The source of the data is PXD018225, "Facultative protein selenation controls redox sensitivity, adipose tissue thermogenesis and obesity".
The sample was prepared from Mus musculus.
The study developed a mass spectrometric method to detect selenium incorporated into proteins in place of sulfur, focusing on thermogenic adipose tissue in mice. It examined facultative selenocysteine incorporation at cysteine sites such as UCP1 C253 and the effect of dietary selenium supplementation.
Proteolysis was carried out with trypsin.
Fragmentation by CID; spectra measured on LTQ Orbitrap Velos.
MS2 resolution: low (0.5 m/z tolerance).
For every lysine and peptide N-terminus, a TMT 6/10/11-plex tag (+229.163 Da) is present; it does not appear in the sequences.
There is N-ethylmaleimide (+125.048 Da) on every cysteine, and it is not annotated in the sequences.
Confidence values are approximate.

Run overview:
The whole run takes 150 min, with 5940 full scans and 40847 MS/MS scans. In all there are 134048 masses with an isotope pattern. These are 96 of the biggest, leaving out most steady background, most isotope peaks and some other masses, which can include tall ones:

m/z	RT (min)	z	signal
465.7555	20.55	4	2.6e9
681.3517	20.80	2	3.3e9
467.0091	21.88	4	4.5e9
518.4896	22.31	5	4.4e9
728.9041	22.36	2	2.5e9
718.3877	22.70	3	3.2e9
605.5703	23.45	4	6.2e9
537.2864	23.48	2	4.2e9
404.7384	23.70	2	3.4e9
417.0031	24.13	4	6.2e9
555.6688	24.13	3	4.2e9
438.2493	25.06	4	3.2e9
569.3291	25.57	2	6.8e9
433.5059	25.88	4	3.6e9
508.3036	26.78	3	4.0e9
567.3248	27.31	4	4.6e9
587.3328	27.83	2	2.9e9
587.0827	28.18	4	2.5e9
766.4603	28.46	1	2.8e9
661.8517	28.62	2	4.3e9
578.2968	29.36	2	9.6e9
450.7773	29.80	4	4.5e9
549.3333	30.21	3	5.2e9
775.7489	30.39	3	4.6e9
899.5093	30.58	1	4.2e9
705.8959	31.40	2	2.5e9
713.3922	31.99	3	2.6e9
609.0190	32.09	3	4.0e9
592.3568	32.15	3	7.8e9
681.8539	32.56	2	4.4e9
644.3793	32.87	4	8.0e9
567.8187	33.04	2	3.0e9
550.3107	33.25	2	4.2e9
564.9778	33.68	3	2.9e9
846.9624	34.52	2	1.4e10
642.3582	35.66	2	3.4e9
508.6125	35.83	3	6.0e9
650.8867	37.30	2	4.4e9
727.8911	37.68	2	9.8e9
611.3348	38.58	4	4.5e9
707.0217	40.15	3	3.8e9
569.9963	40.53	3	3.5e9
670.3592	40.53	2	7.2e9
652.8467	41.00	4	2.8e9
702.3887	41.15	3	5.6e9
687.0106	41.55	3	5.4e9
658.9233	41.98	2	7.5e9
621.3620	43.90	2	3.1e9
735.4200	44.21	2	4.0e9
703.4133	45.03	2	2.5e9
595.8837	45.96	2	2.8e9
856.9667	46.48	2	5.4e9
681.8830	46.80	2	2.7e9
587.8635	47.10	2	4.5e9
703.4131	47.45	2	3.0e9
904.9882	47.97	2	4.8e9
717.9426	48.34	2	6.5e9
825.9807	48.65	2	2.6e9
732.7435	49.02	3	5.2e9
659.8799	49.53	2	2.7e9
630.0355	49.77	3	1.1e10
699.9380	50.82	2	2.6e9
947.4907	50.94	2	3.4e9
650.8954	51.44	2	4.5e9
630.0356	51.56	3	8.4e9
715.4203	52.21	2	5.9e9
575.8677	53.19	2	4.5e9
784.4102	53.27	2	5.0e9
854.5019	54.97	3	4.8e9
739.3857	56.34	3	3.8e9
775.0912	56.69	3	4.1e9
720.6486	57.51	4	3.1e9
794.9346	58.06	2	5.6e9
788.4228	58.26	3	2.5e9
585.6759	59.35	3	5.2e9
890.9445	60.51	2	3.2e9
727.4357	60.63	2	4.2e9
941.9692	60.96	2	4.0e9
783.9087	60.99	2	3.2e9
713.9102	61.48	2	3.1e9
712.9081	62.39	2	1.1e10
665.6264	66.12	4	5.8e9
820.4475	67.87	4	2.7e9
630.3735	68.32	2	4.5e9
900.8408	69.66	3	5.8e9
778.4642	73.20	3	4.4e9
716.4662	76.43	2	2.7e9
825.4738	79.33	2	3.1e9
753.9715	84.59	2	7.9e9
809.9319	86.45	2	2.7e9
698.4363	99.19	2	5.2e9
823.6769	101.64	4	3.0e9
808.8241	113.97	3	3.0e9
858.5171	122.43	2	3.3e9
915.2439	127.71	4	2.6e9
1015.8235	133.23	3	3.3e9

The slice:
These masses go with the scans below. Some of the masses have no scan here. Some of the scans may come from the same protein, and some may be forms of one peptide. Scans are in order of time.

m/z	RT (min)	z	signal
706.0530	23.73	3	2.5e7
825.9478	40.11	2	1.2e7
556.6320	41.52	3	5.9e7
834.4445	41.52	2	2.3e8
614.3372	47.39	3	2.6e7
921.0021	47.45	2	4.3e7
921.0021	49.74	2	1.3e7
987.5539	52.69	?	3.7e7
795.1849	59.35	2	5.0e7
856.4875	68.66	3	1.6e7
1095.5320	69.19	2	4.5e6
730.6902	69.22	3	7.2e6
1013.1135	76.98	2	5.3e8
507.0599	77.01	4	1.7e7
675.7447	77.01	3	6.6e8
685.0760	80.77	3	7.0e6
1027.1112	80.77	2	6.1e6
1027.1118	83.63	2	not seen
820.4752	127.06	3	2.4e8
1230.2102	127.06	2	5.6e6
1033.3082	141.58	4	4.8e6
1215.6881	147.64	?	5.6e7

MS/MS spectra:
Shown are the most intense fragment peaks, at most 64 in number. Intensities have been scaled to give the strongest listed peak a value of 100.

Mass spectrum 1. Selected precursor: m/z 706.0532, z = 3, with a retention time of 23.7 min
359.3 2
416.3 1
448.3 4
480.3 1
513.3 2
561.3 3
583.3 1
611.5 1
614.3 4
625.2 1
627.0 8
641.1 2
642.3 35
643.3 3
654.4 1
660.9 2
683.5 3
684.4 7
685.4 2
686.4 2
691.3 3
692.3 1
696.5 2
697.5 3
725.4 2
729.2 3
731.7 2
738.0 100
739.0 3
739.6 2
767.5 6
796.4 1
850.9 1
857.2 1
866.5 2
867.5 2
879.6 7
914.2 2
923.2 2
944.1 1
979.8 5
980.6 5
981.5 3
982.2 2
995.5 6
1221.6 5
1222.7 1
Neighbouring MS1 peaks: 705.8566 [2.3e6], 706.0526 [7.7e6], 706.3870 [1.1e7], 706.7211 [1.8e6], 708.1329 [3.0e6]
Interpretation: EGPEPRPEGAAAAAPTLPR, high
Annotated peaks:
ion	m/z
b6++	448.3
b3	513.3
b8++	561.3
a4	614.3
b4	642.3
b4 isotope	643.3
y15++	738.0
b14++	767.5
b16++	866.5
y18++	879.6
b17++	923.2
y11	995.5
y13	1221.6
y13 isotope	1222.7

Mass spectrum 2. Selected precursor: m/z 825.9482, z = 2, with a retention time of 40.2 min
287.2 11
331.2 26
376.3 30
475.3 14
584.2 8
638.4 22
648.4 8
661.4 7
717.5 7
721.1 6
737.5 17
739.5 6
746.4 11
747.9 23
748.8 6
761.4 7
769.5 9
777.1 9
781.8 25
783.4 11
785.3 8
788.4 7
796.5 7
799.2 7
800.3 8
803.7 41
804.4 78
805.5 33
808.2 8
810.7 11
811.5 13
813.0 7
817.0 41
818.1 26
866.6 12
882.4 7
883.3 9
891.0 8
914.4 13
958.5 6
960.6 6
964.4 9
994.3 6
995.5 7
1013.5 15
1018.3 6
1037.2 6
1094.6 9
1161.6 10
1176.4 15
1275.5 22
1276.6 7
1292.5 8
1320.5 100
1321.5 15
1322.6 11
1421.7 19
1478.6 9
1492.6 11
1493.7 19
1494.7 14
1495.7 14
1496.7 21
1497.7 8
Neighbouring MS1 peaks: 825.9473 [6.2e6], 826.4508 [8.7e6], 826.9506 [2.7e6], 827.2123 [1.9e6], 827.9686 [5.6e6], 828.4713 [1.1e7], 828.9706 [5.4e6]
Interpretation: TPCEEVYVK, high
Annotated peaks:
ion	m/z
b1	331.2
y1	376.3
y2	475.3
y3	638.4
y4	737.5
b4	785.3
prec-H2O++	817.0
y5	866.6
b5	914.4
b6	1013.5
b7	1176.4
b8	1275.5
b8 isotope	1276.6
y8	1320.5
y8 isotope	1321.5

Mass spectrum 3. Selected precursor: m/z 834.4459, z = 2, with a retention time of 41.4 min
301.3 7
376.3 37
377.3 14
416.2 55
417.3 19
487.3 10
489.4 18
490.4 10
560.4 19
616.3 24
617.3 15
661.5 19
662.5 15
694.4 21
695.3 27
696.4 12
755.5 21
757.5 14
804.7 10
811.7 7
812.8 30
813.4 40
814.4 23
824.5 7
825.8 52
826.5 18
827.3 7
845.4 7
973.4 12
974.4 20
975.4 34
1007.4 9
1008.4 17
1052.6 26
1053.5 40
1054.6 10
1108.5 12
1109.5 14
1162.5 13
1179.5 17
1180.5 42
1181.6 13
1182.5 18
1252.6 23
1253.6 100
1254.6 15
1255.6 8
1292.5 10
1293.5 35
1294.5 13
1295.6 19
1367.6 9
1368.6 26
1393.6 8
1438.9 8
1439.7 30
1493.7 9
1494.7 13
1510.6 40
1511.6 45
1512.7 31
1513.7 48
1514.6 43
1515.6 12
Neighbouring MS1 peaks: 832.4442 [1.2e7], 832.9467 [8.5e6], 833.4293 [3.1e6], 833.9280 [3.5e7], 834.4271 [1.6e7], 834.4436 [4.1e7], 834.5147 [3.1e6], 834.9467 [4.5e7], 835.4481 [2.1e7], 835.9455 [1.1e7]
Interpretation: ADAECYTALK, high
Annotated peaks:
ion	m/z
b1	301.3
y1	376.3
y1 isotope	377.3
b2	416.2
b2 isotope	417.3
b3	487.3
y2	489.4
y3	560.4
b4	616.3
y4	661.5
y5	824.5
prec-H2O++	825.8
b6	1007.4
y6	1052.6
b7	1108.5
b8	1179.5
y7	1181.6
y8	1252.6
b9	1292.5
y9	1367.6

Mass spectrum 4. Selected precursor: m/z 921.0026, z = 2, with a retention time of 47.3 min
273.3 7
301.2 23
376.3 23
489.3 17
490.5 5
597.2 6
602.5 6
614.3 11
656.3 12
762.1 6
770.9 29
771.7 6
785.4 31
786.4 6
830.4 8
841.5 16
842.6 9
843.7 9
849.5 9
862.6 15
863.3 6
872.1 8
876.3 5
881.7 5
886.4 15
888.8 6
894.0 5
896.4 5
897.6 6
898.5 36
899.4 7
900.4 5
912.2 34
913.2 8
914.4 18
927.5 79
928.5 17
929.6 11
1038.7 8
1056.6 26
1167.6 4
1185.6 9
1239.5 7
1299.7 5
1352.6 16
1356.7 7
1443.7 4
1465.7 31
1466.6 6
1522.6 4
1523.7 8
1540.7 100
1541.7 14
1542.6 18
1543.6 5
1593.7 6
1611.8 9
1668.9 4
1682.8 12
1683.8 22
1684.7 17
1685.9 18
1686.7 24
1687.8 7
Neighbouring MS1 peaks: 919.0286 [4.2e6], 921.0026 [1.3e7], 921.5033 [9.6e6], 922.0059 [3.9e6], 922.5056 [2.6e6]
Interpretation: APSGNEEPCLLK, high
Annotated peaks:
ion	m/z
a1	273.3
b1	301.2
y1	376.3
y2	489.3
y2 isotope	490.5
y3	602.5
b5	656.3
y11++	770.9
b6	785.4
b6 isotope	786.4
y4	830.4
a7	886.4
b7-H2O	896.4
prec-H2O++	912.2
b7	914.4
y5	927.5
y5 isotope	928.5
y6-H2O	1038.7
y6	1056.6
y7-H2O	1167.6
y7	1185.6
b9	1239.5
y8	1299.7
b10	1352.6
y9	1356.7
y10	1443.7
b11	1465.7
b11 isotope	1466.6
y11-NH3	1523.7
y11	1540.7
y11 isotope	1541.7

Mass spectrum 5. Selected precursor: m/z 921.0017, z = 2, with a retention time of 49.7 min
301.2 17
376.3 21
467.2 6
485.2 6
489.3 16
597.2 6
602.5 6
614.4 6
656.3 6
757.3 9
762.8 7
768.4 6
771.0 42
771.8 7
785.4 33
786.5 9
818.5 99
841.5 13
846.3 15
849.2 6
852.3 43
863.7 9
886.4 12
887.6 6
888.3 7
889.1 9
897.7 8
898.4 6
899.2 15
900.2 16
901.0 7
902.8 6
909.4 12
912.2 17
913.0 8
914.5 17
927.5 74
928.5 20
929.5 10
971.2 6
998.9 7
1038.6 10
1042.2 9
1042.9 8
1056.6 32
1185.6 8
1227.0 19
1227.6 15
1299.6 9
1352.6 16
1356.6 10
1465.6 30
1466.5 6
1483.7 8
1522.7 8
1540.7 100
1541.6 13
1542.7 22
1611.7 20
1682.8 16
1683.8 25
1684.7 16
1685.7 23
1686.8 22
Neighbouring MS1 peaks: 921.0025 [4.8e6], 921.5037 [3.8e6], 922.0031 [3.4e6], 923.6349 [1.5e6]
Same precursor as scan 4, but 2 min later. The peaks in common include that scan's y3, y5, y6, y7, y8, y9, y11 and y11++.
Interpretation: APSGNEEPCLLK, high
Annotated peaks:
ion	m/z
b1	301.2
y1	376.3
b3-H2O	467.2
b3	485.2
y2	489.3
y3	602.5
b5	656.3
a6	757.3
b6-NH3	768.4
y11++	771.0
b6	785.4
b6 isotope	786.5
a7	886.4
prec-H2O++	912.2
b7	914.5
y5	927.5
y5 isotope	928.5
y6-H2O	1038.6
y6	1056.6
y7	1185.6
y8	1299.6
b10	1352.6
y9	1356.6
b11	1465.6
b11 isotope	1466.5
y11-H2O	1522.7
y11	1540.7
y11 isotope	1541.6

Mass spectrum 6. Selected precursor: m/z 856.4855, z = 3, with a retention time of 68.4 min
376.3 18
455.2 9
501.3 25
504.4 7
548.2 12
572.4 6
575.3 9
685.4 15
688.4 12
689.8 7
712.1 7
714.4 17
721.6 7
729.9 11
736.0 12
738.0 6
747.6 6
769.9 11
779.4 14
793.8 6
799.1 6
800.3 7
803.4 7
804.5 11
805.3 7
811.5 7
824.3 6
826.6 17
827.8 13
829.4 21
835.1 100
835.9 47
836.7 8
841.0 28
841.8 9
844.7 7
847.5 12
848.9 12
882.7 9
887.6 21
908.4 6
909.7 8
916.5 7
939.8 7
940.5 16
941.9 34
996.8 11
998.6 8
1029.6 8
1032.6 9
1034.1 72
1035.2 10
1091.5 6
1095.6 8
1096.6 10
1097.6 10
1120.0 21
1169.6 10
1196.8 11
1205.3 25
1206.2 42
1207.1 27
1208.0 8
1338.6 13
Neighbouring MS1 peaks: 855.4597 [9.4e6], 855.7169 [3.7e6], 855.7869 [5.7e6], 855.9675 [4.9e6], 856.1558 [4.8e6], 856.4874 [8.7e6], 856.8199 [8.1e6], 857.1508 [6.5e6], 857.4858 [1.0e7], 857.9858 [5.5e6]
Interpretation: VGDAIPSVEVFEGEPGKK, carrying a sodium ion in place of a proton (+21.982 Da) at an undetermined site, fairly high
Annotated peaks:
ion	m/z
y1	376.3
b3	501.3
b4	572.4
b5	685.4
y9++	736.0
b14++ or y11-H2O++	841.0
y4	887.6
y13++	941.9
y14++	998.6
y15++	1034.1
y16++	1091.5
y6	1095.6
b17++	1096.6
y17++	1120.0
b10	1196.8

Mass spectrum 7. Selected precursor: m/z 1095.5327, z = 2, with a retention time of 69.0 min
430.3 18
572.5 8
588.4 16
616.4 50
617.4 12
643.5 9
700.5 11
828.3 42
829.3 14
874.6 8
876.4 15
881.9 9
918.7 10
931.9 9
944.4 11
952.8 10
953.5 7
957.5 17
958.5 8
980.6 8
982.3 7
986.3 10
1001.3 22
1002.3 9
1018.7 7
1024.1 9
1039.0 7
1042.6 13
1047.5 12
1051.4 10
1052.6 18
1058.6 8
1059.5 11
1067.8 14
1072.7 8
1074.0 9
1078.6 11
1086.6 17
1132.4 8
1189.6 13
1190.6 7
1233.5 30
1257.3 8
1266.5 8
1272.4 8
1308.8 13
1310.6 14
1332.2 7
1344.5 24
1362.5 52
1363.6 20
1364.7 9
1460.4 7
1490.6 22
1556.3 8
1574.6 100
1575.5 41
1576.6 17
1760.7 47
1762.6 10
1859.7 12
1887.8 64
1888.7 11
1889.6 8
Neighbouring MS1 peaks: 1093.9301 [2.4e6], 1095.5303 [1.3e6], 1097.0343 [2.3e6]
Interpretation: TVWPDETMGPFGPQDQR, high
Annotated peaks:
ion	m/z
b2	430.3
a3	588.4
b3	616.4
y5	643.5
y6	700.5
b5	828.3
y8	944.4
b6	957.5
b6 isotope	958.5
y9	1001.3
y9 isotope	1002.3
b7	1058.6
prec-H2O++	1086.6
y10	1132.4
b8	1189.6
b8 isotope	1190.6
y11	1233.5
y12-H2O	1344.5
y12	1362.5
y12 isotope	1363.6
y13-NH3	1460.4
b11	1490.6
y14	1574.6
y14 isotope	1575.5
y15	1760.7
y16	1859.7
b15	1887.8
b15 isotope	1888.7

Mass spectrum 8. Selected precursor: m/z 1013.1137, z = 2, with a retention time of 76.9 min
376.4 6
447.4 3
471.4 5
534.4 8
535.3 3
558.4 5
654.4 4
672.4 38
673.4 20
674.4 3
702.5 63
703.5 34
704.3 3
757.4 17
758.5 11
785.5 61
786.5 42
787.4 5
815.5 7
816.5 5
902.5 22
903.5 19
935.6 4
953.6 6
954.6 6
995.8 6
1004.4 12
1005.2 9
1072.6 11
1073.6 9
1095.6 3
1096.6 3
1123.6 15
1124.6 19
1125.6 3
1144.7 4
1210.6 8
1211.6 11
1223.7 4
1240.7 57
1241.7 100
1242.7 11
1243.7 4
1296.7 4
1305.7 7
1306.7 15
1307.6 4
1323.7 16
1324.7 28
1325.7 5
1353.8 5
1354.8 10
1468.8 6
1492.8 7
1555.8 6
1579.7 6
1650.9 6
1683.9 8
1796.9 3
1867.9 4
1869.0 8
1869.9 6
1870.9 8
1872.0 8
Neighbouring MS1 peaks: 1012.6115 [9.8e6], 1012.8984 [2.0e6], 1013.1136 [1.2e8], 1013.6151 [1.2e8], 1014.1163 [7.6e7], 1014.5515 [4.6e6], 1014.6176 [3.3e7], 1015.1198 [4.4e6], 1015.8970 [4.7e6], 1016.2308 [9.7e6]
Interpretation: LGASNLPAGISLPASAK, high
Annotated peaks:
ion	m/z
y1	376.4
y2	447.4
b3	471.4
y3	534.4
y3 isotope	535.3
b4	558.4
b5-H2O	654.4
b5	672.4
b5 isotope	673.4
y5	702.5
y5 isotope	703.5
a6	757.4
b6	785.5
y6	815.5
y6 isotope	816.5
y7	902.5
b8-H2O	935.6
b8	953.6
y9	1072.6
y9 isotope	1073.6
a10	1095.6
b10	1123.6
b11	1210.6
y11-NH3	1223.7
y11	1240.7
b12-H2O	1305.7
b12-NH3	1306.7
b12-NH3 isotope	1307.6
b12	1323.7
y12	1353.8

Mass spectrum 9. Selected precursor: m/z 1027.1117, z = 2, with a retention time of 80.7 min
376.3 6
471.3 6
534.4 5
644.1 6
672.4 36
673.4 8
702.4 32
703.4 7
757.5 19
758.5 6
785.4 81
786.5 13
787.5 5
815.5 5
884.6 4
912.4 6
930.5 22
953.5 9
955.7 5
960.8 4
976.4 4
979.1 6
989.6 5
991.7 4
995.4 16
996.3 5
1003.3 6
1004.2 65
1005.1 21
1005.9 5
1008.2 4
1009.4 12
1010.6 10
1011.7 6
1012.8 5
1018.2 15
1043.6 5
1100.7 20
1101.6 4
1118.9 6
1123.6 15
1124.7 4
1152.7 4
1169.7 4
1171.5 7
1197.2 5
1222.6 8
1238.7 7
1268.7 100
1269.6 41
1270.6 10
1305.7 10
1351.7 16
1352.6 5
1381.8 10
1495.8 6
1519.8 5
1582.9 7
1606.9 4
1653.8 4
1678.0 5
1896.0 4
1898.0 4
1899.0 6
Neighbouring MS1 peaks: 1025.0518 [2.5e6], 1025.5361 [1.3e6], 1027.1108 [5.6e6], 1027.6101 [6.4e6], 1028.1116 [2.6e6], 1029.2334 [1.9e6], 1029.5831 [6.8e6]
Compared with scan 8, this peptide measures about 28.00 Da heavier. The peaks in common include scan 8's b5, b6, b8, b10, y1, y3, y5 and y6. Shifted by that mass: that scan's b11 to 1238.7, b12 to 1351.7, y7 to 930.5, y9 to 1100.7, y11 to 1268.7.
Interpretation: LGASNLPAGIS[Formyl]LPASAK, fairly high
Annotated peaks:
ion	m/z
y1	376.3
b3	471.3
y3	534.4
b5	672.4
b5 isotope	673.4
y5	702.4
y5 isotope	703.4
a6	757.5
b6	785.4
b6 isotope	786.5
y6	815.5
y7-H2O	912.4
y7	930.5
b8	953.5
b9	1010.6
b9 isotope	1011.7
prec-H2O++	1018.2
y8	1043.6
y9	1100.7
y9 isotope	1101.6
b10	1123.6
b10 isotope	1124.7
b11	1238.7
y11	1268.7
y11 isotope	1269.6
b12	1351.7
b12 isotope	1352.6
y12	1381.8
y13	1495.8
b14	1519.8
y14	1582.9
b15	1606.9
y15	1653.8
b16	1678.0

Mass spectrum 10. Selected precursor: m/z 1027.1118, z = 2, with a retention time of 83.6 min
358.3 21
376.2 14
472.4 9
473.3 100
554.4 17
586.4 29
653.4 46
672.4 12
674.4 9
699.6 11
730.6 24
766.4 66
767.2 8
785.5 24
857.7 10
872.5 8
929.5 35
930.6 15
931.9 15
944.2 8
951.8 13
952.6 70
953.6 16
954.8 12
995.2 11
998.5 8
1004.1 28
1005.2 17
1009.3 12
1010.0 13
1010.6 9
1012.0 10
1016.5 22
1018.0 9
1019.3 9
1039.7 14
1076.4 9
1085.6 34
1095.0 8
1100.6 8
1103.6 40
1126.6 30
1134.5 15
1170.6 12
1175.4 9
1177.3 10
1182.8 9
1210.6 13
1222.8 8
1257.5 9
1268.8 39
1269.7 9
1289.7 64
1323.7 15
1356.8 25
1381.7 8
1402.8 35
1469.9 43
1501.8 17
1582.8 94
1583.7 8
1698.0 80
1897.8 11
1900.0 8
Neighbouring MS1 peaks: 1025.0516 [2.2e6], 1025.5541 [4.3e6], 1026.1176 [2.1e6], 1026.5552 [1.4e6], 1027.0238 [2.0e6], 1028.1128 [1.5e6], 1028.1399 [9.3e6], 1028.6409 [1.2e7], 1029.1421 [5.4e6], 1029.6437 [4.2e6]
Same precursor as scan 9, but 3 min later. A modification may sit on another residue here, which would move the fragments between the two sites. The peaks in common include scan 9's b8, b9, y1, y7, y9, y11, y12 and y14.
Interpretation: LGASNLPAGISLPAS[Formyl]AK, fairly high
Annotated peaks:
ion	m/z
y1-H2O	358.3
y1	376.2
y10++	586.4
b5	672.4
y5	730.6
b6	785.5
y7	930.6
b8	953.6
b8 isotope	954.8
b9	1010.6
prec-H2O++	1018.0
y9	1100.6
b11	1210.6
y11	1268.8
y11 isotope	1269.7
b12	1323.7
y12	1381.7
b13-H2O	1402.8
y14	1582.8
y14 isotope	1583.7

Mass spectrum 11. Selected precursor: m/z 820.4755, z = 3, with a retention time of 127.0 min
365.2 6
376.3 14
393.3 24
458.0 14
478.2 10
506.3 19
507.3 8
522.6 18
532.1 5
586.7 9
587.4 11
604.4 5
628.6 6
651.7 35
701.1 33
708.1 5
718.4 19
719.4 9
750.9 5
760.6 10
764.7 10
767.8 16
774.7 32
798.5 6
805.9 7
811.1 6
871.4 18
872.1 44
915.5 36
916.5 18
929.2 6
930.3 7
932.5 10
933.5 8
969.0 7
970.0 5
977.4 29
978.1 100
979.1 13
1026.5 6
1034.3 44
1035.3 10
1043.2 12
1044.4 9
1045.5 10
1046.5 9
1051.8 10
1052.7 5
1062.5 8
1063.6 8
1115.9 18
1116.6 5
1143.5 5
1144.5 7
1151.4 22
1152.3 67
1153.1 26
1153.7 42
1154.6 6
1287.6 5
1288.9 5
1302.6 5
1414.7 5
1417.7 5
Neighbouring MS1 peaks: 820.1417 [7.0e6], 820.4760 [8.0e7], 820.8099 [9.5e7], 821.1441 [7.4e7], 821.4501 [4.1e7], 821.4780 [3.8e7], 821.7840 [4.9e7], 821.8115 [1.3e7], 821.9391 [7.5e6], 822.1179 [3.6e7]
Interpretation: YLPDTLLLEECGLLRK, high
Annotated peaks:
ion	m/z
a1	365.2
y1	376.3
b1	393.3
a2	478.2
b2	506.3
b2 isotope	507.3
y6++	522.6
y8++	651.7
y9++	708.1
b4	718.4
b4 isotope	719.4
y10++	764.7
y5-NH3	798.5
y12++	871.4
y13++	929.2
b6	932.5
y14++	977.4
y6-NH3	1026.5
y15++	1034.3
b7	1045.5
b9	1287.6
y9	1414.7

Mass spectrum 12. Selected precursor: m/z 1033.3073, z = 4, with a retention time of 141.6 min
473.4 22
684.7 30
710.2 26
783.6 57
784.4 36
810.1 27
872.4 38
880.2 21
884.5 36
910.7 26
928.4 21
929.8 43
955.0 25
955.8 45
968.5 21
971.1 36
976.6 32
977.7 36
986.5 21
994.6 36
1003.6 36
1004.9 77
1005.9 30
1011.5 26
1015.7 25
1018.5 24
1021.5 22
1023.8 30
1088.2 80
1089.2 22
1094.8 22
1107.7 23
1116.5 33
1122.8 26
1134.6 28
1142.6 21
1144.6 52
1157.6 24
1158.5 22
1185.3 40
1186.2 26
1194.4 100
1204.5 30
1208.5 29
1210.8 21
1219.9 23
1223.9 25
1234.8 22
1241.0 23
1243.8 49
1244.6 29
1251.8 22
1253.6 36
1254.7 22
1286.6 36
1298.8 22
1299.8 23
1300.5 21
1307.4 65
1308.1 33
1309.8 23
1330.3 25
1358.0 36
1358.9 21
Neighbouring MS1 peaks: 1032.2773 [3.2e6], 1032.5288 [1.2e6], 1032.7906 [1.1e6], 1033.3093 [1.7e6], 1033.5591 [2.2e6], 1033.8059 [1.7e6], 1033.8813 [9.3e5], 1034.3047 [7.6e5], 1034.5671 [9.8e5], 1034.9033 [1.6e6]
Interpretation: AVGNIVTGTDEQTQVVLNCDVLSHFPNLLSHPK via the M+1 peak, high
Annotated peaks:
ion	m/z
y2	473.4
y10++	710.2
b6	783.6
b6 isotope	784.4
y12++	810.1
y20+++	872.4
b7	884.5
y16++	1088.2
y27+++	1116.5
y8	1134.6
y17++	1144.6
b10	1157.6
b10 isotope	1158.5
y18++	1194.4
b31+++	1219.9
y19++	1243.8
b11	1286.6
y20++	1308.1
y21++	1358.0

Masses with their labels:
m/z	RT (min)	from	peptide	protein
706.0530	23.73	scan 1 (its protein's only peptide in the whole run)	EGPEPRPEGAAAAAPTLPR	Klf13 (rests on one peptide)
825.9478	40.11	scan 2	TPCEEVYVK	Flnc
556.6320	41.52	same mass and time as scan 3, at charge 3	ADAECYTALK	Erlin2
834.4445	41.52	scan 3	ADAECYTALK	Erlin2
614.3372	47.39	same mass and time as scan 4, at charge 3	APSGNEEPCLLK	Flnc
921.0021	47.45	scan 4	APSGNEEPCLLK	Flnc
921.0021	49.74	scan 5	APSGNEEPCLLK	Flnc
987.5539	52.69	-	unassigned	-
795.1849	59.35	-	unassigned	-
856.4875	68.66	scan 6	VGDAIPSVEVFEGEPGKK, carrying a sodium ion in place of a proton (+21.982 Da) at an undetermined site	Prdx5
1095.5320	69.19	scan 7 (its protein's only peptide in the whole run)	TVWPDETMGPFGPQDQR	Mmadhc (rests on one peptide)
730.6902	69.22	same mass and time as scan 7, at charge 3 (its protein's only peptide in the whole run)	TVWPDETMGPFGPQDQR	Mmadhc (rests on one peptide)
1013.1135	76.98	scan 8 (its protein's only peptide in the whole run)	LGASNLPAGISLPASAK	Slc3a2 (rests on one peptide)
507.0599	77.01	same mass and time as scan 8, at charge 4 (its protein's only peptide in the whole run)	LGASNLPAGISLPASAK	Slc3a2 (rests on one peptide)
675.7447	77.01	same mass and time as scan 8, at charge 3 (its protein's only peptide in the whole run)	LGASNLPAGISLPASAK	Slc3a2 (rests on one peptide)
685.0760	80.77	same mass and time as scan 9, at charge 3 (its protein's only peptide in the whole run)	LGASNLPAGIS[Formyl]LPASAK	Slc3a2 (rests on one peptide)
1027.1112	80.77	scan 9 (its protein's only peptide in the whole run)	LGASNLPAGIS[Formyl]LPASAK	Slc3a2 (rests on one peptide)
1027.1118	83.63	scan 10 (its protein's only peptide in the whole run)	LGASNLPAGISLPAS[Formyl]AK	Slc3a2 (rests on one peptide)
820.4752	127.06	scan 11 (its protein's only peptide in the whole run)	YLPDTLLLEECGLLRK	Comt (rests on one peptide)
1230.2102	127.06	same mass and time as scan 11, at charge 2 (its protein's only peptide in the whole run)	YLPDTLLLEECGLLRK	Comt (rests on one peptide)
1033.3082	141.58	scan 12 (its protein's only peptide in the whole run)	AVGNIVTGTDEQTQVVLNCDVLSHFPNLLSHPK via the M+1 peak	Kpna3 (rests on one peptide)
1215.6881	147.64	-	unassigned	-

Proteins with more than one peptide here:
- Scans 2, 4 and 5: 2 peptides of Filamin-C (Flnc, Q8VHX6). These scans cover residues 1984-1995 and 2678-2686 of its 2726 residues.